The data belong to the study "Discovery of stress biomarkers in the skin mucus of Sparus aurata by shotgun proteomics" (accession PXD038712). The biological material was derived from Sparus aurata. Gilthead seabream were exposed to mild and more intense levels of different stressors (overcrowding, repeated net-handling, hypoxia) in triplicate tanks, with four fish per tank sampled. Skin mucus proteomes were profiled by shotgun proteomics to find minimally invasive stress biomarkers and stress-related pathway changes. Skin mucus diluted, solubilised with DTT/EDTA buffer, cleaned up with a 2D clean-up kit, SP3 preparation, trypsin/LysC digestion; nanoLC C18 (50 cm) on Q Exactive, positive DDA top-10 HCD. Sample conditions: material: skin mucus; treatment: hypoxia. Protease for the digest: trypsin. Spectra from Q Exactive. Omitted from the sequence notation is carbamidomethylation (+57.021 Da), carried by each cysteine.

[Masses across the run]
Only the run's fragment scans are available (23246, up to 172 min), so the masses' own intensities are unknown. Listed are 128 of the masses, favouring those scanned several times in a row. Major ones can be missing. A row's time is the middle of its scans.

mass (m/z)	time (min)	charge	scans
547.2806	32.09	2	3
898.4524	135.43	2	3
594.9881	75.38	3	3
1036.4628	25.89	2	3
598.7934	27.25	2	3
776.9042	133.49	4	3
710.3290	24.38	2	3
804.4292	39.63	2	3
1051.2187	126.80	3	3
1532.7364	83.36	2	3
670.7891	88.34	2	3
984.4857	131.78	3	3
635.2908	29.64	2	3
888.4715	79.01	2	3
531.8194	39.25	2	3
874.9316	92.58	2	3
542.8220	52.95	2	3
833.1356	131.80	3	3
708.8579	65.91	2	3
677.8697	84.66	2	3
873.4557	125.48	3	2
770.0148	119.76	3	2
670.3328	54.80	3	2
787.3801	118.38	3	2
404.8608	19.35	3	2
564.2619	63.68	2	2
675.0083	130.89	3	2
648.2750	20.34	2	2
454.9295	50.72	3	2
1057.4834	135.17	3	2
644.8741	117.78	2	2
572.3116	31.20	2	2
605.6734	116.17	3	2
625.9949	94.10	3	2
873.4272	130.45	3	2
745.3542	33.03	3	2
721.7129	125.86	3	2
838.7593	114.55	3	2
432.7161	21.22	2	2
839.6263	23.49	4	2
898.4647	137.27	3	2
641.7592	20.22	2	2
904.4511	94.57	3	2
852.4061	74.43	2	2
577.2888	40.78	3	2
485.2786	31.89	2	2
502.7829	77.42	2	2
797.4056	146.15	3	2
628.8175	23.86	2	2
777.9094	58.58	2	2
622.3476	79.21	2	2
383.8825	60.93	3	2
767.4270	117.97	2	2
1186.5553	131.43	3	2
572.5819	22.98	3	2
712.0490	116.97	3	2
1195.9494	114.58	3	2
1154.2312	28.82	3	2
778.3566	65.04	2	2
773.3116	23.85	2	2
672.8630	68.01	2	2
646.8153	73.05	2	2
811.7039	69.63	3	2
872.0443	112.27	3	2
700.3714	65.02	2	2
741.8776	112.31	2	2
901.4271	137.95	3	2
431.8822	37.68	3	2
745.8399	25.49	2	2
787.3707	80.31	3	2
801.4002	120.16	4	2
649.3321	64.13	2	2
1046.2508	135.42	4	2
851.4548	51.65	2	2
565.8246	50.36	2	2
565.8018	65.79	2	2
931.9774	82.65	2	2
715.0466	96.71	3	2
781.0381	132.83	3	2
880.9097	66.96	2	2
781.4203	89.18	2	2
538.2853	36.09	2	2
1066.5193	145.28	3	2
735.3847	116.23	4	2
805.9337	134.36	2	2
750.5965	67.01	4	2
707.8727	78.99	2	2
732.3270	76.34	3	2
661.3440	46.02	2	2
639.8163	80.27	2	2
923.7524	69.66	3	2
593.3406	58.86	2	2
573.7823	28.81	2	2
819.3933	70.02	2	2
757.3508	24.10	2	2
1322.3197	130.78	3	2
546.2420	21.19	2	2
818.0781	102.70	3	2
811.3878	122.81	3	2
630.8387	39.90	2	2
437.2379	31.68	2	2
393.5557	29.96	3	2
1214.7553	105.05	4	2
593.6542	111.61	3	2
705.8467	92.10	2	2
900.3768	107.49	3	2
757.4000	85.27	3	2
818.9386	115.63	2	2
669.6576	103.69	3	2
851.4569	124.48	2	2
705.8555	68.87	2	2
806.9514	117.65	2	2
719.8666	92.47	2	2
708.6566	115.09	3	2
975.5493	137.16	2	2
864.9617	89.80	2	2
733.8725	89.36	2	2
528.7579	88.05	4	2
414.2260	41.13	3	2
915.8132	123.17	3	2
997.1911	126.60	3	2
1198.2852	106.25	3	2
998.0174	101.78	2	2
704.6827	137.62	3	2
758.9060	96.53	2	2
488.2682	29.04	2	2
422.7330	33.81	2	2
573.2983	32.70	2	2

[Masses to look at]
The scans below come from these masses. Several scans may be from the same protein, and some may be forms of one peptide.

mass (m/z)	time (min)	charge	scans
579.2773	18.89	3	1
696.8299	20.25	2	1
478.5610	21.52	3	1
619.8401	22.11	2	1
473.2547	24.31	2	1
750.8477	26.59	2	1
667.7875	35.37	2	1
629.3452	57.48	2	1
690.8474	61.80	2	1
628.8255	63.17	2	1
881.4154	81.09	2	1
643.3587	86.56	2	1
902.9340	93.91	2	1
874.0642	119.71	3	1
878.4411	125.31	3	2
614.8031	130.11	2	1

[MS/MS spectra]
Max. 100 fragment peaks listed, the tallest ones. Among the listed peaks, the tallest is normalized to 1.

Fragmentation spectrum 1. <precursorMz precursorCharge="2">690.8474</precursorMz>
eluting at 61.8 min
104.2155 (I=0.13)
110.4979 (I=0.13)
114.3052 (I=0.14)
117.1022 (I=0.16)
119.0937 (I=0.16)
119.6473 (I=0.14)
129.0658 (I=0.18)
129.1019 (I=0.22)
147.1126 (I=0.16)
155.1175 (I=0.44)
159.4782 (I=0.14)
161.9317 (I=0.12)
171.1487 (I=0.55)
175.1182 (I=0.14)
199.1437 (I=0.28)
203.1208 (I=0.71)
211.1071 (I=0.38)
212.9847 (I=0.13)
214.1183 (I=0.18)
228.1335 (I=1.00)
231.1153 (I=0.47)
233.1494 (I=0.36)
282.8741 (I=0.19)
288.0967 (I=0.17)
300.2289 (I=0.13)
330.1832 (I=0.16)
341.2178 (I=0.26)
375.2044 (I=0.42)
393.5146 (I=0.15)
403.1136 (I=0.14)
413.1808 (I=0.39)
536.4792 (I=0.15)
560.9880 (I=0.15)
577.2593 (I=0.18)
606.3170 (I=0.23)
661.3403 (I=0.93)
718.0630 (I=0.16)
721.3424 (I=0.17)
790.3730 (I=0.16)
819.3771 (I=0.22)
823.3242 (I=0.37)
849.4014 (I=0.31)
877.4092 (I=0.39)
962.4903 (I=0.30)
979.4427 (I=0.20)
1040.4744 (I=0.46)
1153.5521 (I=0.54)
Best match: VQLYSEPGFQGR, firm
Peak assignments: 175.1182 = y1+, 661.3403 = y6+, 790.3730 = y7+, 877.4092 = y8+, 1040.4744 = y9+, 1153.5521 = y10+, 228.1335 = b2+, 341.2178 = b3+, 211.1071 = b2-NH3+

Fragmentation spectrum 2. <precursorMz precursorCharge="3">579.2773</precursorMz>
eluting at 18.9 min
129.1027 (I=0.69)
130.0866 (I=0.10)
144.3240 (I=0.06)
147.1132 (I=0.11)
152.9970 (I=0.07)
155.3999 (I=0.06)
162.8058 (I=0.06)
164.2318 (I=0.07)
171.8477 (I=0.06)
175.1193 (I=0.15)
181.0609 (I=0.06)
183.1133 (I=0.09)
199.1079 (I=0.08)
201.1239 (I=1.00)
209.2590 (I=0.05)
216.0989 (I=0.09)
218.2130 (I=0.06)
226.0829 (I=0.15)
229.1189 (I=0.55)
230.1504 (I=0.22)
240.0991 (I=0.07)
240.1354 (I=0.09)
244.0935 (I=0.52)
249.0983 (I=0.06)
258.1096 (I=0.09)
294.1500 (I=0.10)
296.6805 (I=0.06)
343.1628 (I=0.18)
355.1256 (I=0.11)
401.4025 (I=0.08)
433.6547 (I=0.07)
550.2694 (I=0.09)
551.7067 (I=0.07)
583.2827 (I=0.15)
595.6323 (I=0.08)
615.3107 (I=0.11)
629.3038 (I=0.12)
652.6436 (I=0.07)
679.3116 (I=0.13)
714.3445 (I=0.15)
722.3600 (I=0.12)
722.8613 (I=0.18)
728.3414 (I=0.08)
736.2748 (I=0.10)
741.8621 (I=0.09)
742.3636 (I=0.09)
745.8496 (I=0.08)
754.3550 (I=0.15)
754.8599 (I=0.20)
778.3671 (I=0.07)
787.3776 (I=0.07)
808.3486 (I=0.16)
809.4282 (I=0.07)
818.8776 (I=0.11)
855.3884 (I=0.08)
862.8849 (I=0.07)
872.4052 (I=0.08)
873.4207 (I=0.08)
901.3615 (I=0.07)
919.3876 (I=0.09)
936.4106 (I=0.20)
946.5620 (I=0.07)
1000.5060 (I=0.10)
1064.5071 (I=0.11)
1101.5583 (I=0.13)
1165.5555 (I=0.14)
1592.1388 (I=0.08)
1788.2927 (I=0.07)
Best match: VENEVTKQEEQQM[Oxidation]K, firm
Peak assignments: 147.1132 = y1+, 294.1500 = y2+, 550.2694 = y4+, 679.3116 = y5+, 808.3486 = y6+, 936.4106 = y7+, 1064.5071 = y8+, 1165.5555 = y9+, 583.2827 = y9++, 754.3550 = y12++, 818.8776 = y13++, 229.1189 = b2+, 343.1628 = b3+, 129.1027 = y1-H2O+, 130.0866 = y1-NH3+, 230.1504 = y2-CH4SO+, 615.3107 = y5-CH4SO+, 919.3876 = y7-NH3+, 1000.5060 = y8-CH4SO+, 1101.5583 = y9-CH4SO+, 722.3600 = y12-CH4SO++, 745.8496 = y12-NH3++, 201.1239 = a2+, 722.8613 = y12-CH4SO++ isotope, 754.8599 = y12++ isotope

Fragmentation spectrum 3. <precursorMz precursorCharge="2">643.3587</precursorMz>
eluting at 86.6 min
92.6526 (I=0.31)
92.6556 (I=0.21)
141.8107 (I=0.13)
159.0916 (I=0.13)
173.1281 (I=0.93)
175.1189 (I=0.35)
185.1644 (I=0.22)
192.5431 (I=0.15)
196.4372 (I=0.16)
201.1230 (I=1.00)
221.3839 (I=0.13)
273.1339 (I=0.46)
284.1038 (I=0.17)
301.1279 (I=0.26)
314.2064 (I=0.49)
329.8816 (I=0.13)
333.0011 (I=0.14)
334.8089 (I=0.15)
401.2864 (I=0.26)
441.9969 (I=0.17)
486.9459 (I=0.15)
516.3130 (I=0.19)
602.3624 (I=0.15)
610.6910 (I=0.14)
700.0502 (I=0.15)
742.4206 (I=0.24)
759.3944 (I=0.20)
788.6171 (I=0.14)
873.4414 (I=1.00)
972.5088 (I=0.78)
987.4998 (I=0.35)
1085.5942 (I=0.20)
Best match: SLLVNNEDLLR, firm
Peak assignments: 175.1189 = y1+, 401.2864 = y3+, 516.3130 = y4+, 759.3944 = y6+, 873.4414 = y7+, 972.5088 = y8+, 1085.5942 = y9+, 201.1230 = b2+, 314.2064 = b3+, 173.1281 = a2+

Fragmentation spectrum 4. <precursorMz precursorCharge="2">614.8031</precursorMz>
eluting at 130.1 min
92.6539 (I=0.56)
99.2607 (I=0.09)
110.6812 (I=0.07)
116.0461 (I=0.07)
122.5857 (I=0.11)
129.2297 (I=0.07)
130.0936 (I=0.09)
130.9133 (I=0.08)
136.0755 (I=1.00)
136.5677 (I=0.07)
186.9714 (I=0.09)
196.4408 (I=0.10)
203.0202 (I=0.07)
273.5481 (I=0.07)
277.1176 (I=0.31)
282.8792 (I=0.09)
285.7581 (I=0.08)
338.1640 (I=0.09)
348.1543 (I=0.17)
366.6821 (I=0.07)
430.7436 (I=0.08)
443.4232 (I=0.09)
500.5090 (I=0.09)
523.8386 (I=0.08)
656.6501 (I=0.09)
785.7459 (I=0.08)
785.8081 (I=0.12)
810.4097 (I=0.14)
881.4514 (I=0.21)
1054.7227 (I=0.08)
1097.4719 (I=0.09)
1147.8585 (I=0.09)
Best match: [Acetyl]-AYAAYWNSLK, good
Peak assignments: 810.4097 = y6+, 881.4514 = y7+, 277.1176 = b2+, 348.1543 = b3+, 136.0755 = imm Y

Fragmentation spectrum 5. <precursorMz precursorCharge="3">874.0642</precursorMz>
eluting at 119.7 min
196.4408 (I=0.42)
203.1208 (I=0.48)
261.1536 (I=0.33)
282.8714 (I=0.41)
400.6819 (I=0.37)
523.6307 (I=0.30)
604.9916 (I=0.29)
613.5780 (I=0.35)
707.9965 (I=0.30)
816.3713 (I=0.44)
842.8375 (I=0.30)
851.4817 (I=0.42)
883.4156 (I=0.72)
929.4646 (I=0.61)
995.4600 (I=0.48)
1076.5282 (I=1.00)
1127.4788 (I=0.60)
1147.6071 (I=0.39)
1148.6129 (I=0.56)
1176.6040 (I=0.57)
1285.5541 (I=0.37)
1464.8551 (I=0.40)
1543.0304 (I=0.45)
Best match: LRDWNMLFVCGTDEYGTATENK, good
Peak assignments: 261.1536 = y2+, 883.4156 = y8+, 1127.4788 = y10+, 1285.5541 = y12+, 816.3713 = b6+, 929.4646 = b7+, 1076.5282 = b8+

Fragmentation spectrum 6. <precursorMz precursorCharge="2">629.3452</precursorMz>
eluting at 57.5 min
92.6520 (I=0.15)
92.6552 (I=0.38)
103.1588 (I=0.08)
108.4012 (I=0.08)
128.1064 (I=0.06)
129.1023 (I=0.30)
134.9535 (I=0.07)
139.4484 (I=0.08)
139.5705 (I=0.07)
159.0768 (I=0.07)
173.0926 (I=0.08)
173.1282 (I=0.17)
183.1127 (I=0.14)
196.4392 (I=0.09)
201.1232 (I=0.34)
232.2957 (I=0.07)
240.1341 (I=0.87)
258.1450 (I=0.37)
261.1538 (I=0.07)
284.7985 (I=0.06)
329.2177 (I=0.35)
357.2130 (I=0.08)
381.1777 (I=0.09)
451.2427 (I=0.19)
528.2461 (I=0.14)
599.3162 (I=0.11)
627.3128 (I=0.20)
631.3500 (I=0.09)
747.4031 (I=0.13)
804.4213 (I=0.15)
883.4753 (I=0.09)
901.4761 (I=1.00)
Best match: VTGVPGPEFVQK, good
Peak assignments: 747.4031 = y6+, 804.4213 = y7+, 901.4761 = y8+, 451.2427 = y8++, 201.1232 = b2+, 258.1450 = b3+, 357.2130 = b4+, 129.1023 = y1-H2O+, 183.1127 = b2-H2O+, 240.1341 = b3-H2O+, 173.1282 = a2+, 329.2177 = a4+, 159.0768 = TG internal, 381.1777 = PGPE internal, 528.2461 = PGPEF internal, 627.3128 = PGPEFV internal

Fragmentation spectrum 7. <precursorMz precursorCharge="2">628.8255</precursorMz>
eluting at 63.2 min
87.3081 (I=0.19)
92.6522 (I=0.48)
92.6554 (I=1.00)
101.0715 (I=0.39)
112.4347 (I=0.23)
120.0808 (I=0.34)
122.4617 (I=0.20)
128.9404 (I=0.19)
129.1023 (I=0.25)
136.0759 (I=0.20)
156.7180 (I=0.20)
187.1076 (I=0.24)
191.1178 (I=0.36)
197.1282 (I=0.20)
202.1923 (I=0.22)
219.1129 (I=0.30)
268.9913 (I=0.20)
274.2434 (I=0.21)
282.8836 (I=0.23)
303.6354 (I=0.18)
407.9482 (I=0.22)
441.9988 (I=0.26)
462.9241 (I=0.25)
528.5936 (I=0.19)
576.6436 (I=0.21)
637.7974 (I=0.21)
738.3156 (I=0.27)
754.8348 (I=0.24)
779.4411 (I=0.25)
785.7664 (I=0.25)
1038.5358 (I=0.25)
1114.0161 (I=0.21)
Best match: AFQMAEYLRK, tentative
Peak assignments: 779.4411 = y6+, 1038.5358 = y8+, 219.1129 = b2+, 129.1023 = y1-H2O+, 191.1178 = a2+, 101.0715 = imm Q, 120.0808 = imm F, 136.0759 = imm Y

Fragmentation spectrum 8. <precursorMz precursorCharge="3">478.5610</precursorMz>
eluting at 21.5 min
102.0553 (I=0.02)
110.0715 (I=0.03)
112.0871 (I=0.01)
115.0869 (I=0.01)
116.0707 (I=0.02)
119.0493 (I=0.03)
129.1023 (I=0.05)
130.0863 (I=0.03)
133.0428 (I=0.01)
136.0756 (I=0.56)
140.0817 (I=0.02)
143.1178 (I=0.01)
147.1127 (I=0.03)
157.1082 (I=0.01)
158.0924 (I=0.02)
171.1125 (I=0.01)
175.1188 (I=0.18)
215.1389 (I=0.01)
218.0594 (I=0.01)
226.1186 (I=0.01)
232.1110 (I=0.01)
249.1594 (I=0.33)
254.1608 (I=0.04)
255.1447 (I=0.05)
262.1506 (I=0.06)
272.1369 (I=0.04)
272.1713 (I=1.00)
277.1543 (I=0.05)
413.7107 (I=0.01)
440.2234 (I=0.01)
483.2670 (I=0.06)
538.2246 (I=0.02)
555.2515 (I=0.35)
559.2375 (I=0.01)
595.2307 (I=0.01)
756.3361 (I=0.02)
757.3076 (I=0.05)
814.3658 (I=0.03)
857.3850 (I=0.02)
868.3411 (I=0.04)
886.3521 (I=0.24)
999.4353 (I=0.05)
Best match: YIESDPADRDPR, good
Peak assignments: 175.1188 = y1+, 272.1713 = y2+, 413.7107 = y7++, 277.1543 = b2+, 157.1082 = y1-H2O+, 158.0924 = y1-NH3+, 254.1608 = y2-H2O+, 255.1447 = y2-NH3+, 249.1594 = a2+, 272.1369 = DR internal, 440.2234 = PADR internal, 555.2515 = PADRD internal, 102.0553 = imm E, 112.0871 = imm R-NH3, 136.0756 = imm Y

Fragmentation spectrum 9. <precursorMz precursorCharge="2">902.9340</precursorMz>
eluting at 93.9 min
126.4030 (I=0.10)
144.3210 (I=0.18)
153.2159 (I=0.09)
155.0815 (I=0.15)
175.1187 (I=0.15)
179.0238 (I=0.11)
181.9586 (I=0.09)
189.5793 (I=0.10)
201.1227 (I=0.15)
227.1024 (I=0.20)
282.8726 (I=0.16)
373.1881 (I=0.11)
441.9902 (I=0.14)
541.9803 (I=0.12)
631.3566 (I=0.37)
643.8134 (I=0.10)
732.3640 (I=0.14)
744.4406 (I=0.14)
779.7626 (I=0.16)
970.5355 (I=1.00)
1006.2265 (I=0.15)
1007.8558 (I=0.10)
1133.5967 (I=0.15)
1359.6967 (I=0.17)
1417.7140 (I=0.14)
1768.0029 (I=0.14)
Best match: VECGPEYPELPPYVR, good
Peak assignments: 175.1187 = y1+, 631.3566 = y5+, 744.4406 = y6+, 970.5355 = y8+, 1133.5967 = y9+, 1359.6967 = y11+, 201.1227 = a2+, 155.0815 = GP internal, 227.1024 = PE internal

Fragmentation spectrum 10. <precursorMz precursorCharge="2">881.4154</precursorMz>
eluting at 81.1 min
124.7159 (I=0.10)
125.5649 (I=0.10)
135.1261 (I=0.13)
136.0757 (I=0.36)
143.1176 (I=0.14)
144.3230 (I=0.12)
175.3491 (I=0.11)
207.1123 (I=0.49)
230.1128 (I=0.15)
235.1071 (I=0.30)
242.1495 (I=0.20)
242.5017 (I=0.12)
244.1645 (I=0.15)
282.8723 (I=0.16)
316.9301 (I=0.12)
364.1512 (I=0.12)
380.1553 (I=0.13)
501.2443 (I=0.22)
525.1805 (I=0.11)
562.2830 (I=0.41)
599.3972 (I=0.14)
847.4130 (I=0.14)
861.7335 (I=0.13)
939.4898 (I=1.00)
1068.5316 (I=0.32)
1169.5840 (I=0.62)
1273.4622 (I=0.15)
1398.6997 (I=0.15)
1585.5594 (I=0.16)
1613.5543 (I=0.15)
Best match: AYETQTEPVLEYYR, good
Peak assignments: 501.2443 = y3+, 939.4898 = y7+, 1068.5316 = y8+, 1169.5840 = y9+, 1398.6997 = y11+, 235.1071 = b2+, 364.1512 = b3+, 207.1123 = a2+, 230.1128 = TQ internal, 136.0757 = imm Y

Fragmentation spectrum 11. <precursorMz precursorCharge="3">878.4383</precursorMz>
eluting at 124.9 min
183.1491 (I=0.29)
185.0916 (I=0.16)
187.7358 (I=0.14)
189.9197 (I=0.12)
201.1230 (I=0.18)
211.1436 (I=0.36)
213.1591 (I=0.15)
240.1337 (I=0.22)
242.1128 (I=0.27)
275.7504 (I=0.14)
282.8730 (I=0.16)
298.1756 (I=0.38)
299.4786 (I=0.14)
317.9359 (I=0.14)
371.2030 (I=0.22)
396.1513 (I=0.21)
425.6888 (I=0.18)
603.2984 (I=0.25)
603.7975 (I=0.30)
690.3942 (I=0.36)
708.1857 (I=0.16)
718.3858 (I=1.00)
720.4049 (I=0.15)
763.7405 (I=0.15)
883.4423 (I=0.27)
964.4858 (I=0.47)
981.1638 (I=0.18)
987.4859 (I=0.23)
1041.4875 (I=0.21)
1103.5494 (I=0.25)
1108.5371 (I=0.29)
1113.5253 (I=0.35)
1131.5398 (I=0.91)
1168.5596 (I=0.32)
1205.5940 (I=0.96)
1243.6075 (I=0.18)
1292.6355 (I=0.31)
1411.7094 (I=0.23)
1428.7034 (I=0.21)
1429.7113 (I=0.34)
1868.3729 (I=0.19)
Best match: RVDFSLPGDGSPLSPGSPSWANYVK, good
Peak assignments: 964.4858 = y8+, 1108.5371 = y10+, 1205.5940 = y11+, 603.2984 = y11++, 371.2030 = b3+, 718.3858 = b6+, 987.4859 = b9+, 1131.5398 = b11+, 1428.7034 = b14+, 1113.5253 = b11-H2O+, 690.3942 = a6+, 1103.5494 = a11+, 183.1491 = LP-CO internal, 185.0916 = SP internal, 201.1230 = SL internal, 211.1436 = LP internal, 242.1128 = GSP internal, 298.1756 = SLP internal, 603.7975 = y11++ isotope, 1429.7113 = b14+ isotope

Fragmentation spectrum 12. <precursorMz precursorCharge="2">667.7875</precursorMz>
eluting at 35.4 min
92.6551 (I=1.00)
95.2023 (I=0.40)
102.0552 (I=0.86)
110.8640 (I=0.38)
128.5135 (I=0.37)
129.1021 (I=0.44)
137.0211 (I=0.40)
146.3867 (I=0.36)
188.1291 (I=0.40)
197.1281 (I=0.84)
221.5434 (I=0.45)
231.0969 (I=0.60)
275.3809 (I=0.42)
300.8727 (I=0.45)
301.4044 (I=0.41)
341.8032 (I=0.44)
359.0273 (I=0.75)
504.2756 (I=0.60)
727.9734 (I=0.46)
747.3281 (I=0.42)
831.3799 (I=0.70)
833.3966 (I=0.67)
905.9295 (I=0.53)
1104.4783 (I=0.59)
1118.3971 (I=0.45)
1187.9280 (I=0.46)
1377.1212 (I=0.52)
Best match: TEDSAVYYCAR, tentative
Peak assignments: 831.3799 = y6+, 1104.4783 = y9+, 231.0969 = b2+, 102.0552 = imm E

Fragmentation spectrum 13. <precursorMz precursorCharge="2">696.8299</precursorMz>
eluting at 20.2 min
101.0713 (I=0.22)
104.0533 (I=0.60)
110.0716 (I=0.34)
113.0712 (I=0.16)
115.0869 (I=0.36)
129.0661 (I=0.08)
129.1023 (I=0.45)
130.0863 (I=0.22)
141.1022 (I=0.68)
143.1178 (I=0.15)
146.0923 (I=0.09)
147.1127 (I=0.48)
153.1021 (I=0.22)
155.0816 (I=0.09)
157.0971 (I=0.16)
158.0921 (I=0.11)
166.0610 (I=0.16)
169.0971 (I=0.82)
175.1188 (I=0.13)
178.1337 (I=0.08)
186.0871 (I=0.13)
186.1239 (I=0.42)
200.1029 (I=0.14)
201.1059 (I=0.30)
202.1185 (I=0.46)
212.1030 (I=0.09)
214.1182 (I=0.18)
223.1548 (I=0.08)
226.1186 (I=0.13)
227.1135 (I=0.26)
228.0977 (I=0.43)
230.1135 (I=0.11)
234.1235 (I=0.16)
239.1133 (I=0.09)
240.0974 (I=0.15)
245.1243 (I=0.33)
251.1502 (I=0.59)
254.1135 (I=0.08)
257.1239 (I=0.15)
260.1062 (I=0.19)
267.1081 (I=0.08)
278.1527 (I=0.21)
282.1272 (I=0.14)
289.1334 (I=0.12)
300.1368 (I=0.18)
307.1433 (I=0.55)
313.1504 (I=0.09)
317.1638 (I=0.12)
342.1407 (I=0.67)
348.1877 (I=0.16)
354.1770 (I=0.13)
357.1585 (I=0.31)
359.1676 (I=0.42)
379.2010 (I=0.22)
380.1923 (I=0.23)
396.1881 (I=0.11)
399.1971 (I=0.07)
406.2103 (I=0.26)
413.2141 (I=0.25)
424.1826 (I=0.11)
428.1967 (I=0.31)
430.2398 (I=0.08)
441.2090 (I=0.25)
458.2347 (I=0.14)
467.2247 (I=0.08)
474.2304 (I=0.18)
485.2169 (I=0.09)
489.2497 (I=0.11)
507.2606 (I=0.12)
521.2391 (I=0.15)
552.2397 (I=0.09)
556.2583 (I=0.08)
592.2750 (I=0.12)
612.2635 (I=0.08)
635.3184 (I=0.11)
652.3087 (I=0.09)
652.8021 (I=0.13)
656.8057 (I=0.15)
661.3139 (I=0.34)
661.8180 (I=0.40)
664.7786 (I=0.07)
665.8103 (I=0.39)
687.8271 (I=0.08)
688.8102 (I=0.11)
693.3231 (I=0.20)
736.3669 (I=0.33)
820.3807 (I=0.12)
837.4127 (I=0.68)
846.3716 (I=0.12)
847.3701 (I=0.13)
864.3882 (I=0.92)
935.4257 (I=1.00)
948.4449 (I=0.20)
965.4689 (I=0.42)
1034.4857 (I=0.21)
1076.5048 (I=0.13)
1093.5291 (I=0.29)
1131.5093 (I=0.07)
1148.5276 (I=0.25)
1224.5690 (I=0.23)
Best match: APMQQTTQQTMK, good
Peak assignments: 147.1127 = y1+, 278.1527 = y2+, 379.2010 = y3+, 507.2606 = y4+, 635.3184 = y5+, 736.3669 = y6+, 837.4127 = y7+, 965.4689 = y8+, 1093.5291 = y9+, 1224.5690 = y10+, 661.3139 = y11++, 169.0971 = b2+, 300.1368 = b3+, 428.1967 = b4+, 556.2583 = b5+, 129.1023 = y1-H2O+, 130.0863 = y1-NH3+, 489.2497 = y4-H2O+, 820.3807 = y7-NH3+, 948.4449 = y8-NH3+, 474.2304 = y8-H2O++, 1076.5048 = y9-NH3+, 652.3087 = y11-H2O++, 652.8021 = y11-NH3++, 282.1272 = b3-H2O+, 141.1022 = a2+, 687.8271 = precursor-H2O++, 357.1585 = PMQ internal, 485.2169 = PMQQ internal, 101.0713 = imm Q, 104.0533 = imm M, 661.8180 = y11++ isotope

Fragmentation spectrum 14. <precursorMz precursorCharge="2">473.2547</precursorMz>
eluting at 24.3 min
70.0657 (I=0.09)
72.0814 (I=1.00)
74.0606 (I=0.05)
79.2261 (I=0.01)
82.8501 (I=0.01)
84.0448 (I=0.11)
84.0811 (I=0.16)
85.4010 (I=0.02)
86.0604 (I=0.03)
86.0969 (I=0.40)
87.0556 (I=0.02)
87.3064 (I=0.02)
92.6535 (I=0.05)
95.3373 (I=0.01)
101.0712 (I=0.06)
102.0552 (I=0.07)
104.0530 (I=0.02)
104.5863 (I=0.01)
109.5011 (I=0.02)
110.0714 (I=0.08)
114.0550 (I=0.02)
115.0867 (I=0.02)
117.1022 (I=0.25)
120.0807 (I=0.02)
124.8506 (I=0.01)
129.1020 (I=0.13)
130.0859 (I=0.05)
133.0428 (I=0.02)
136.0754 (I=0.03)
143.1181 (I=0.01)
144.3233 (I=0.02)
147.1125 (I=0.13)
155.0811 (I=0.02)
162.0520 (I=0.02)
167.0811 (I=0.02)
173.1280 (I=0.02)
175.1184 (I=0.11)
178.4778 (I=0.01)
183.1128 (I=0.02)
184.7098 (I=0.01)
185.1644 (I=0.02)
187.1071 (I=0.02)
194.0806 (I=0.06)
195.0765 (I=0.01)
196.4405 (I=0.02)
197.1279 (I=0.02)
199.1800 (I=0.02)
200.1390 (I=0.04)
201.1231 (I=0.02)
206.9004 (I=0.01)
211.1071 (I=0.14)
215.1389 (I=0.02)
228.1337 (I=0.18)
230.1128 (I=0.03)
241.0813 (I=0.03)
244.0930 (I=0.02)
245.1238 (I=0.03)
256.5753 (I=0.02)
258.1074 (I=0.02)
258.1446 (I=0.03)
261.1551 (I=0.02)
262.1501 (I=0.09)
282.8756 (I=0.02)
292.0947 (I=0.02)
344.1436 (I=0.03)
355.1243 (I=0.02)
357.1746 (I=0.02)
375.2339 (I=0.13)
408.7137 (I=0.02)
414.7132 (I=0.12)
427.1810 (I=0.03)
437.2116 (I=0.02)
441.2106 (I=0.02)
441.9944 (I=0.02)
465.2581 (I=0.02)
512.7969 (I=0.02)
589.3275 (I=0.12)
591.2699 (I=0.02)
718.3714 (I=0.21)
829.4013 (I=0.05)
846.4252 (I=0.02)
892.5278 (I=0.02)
Best match: VQEDVISR, firm
Peak assignments: 175.1184 = y1+, 262.1501 = y2+, 375.2339 = y3+, 589.3275 = y5+, 718.3714 = y6+, 846.4252 = y7+, 228.1337 = b2+, 357.1746 = b3+, 245.1238 = y2-NH3+, 829.4013 = y7-NH3+, 414.7132 = y7-H2O++, 211.1071 = b2-NH3+, 200.1390 = a2+, 173.1280 = IS-CO internal, 183.1128 = IS-H2O internal, 201.1231 = IS internal, 230.1128 = QE-CO internal, 258.1074 = QE internal, 344.1436 = EDV internal, 72.0814 = imm V, 84.0448 = imm E-H2O, 86.0969 = imm L/I, 101.0712 = imm Q, 102.0552 = imm E

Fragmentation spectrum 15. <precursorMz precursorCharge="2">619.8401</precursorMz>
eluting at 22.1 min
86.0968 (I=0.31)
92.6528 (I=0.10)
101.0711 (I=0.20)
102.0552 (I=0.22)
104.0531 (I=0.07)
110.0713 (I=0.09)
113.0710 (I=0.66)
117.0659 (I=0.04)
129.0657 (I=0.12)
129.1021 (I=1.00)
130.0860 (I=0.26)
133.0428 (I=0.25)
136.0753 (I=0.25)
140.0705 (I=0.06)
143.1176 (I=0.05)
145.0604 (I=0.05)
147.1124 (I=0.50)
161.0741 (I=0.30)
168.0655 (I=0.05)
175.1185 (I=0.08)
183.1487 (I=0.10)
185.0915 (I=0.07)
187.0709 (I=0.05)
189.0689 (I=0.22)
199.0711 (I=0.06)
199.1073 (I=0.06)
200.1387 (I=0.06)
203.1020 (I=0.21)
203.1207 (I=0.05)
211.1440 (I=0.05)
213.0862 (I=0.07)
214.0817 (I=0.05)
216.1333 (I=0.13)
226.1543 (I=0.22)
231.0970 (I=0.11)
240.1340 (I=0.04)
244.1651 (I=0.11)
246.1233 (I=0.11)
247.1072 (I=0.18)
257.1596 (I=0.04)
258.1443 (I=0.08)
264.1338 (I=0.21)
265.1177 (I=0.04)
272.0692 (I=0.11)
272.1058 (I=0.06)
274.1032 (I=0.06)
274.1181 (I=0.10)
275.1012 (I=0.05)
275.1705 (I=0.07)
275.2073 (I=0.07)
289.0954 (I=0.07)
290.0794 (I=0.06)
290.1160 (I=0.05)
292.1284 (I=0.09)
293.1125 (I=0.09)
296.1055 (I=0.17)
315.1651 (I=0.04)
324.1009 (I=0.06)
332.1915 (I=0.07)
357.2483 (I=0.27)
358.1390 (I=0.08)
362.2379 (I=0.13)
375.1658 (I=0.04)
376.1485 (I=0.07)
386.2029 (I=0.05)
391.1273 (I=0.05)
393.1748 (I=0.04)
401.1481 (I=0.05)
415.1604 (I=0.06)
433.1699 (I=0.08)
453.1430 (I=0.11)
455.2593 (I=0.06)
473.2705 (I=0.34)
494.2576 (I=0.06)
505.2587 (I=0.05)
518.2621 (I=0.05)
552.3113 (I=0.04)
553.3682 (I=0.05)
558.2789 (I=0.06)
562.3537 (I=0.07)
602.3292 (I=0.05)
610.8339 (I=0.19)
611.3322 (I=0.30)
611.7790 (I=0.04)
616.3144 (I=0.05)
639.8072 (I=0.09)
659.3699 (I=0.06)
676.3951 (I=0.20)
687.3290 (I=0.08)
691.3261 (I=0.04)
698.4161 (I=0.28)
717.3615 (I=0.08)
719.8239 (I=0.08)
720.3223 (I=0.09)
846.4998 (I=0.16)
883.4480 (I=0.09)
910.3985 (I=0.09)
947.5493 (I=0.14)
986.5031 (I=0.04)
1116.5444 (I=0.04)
Best match: QYTGINSISKK, firm
Peak assignments: 147.1124 = y1+, 275.2073 = y2+, 362.2379 = y3+, 562.3537 = y5+, 676.3951 = y6+, 846.4998 = y8+, 947.5493 = y9+, 292.1284 = b2+, 393.1748 = b3+, 129.1021 = y1-H2O+, 130.0860 = y1-NH3+, 659.3699 = y6-NH3+, 274.1181 = b2-H2O+, 275.1012 = b2-NH3+, 375.1658 = b3-H2O+, 376.1485 = b3-NH3+, 433.1699 = b4-NH3+, 101.0711 = a1+, 264.1338 = a2+, 610.8339 = precursor-H2O++, 315.1651 = INS internal, 386.2029 = TGIN internal, 86.0968 = imm L/I, 136.0753 = imm Y

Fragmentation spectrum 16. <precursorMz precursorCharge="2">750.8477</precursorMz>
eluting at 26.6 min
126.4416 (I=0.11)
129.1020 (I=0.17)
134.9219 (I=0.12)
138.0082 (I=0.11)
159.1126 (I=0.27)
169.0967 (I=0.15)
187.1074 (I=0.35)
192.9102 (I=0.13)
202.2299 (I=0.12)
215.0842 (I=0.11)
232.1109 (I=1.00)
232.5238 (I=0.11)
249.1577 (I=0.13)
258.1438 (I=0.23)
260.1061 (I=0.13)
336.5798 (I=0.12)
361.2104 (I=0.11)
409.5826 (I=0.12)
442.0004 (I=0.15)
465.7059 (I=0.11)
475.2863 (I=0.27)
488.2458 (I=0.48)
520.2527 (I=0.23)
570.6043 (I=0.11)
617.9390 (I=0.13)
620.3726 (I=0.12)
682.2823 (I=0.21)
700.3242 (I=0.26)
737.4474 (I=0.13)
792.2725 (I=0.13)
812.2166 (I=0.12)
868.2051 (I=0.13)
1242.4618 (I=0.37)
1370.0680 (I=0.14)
Best match: SVAVDNTNPDPESR, good
Peak assignments: 488.2458 = y4+, 700.3242 = y6+, 187.1074 = b2+, 258.1438 = b3+, 169.0967 = b2-H2O+, 159.1126 = a2+

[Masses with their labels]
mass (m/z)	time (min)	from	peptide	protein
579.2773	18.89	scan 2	VENEVTKQEEQQM[Oxidation]K	crybg1a
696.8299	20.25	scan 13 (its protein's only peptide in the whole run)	APMQQTTQQTMK	Plectin b (A0A671WL22) (rests on one peptide)
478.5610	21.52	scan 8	YIESDPADRDPR	GSN
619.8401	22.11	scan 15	QYTGINSISKK	Uncharacterized protein (A0A671WX96)
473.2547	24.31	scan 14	VQEDVISR	Myosin tail domain-containing protein (A0A671VLB5)
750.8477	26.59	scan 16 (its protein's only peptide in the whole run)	SVAVDNTNPDPESR	pnkp (rests on one peptide)
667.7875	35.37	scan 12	TEDSAVYYCAR (uncertain)	Ig-like domain-containing protein (A0A671WY18), if the peptide is right
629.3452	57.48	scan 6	VTGVPGPEFVQK	mapk13
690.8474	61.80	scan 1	VQLYSEPGFQGR	crybg1a
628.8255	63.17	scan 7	AFQMAEYLRK (uncertain)	pfn2, if the peptide is right
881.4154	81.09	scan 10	AYETQTEPVLEYYR	AK3
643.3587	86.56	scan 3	SLLVNNEDLLR	Myosin tail domain-containing protein (A0A671VLB5)
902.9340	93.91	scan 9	VECGPEYPELPPYVR	Ubiquitin-conjugating enzyme E2 variant 1 (A0A671UAJ3)
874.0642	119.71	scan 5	LRDWNMLFVCGTDEYGTATENK	MARS1
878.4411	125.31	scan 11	RVDFSLPGDGSPLSPGSPSWANYVK	galk1
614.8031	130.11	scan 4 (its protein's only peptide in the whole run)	[Acetyl]-AYAAYWNSLK	cast (rests on one peptide)

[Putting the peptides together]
- Scans 1 and 2: 2 peptides of Crystallin beta-gamma domain containing 1a (crybg1a, A0A671W128). These scans cover residues 370-383 and 2362-2373 of its 2667 residues.
- Scans 3 and 14: 2 peptides of Myosin tail domain-containing protein (LOC115593208, A0A671VLB5). These scans cover residues 623-633 and 941-948 of its 1095 residues.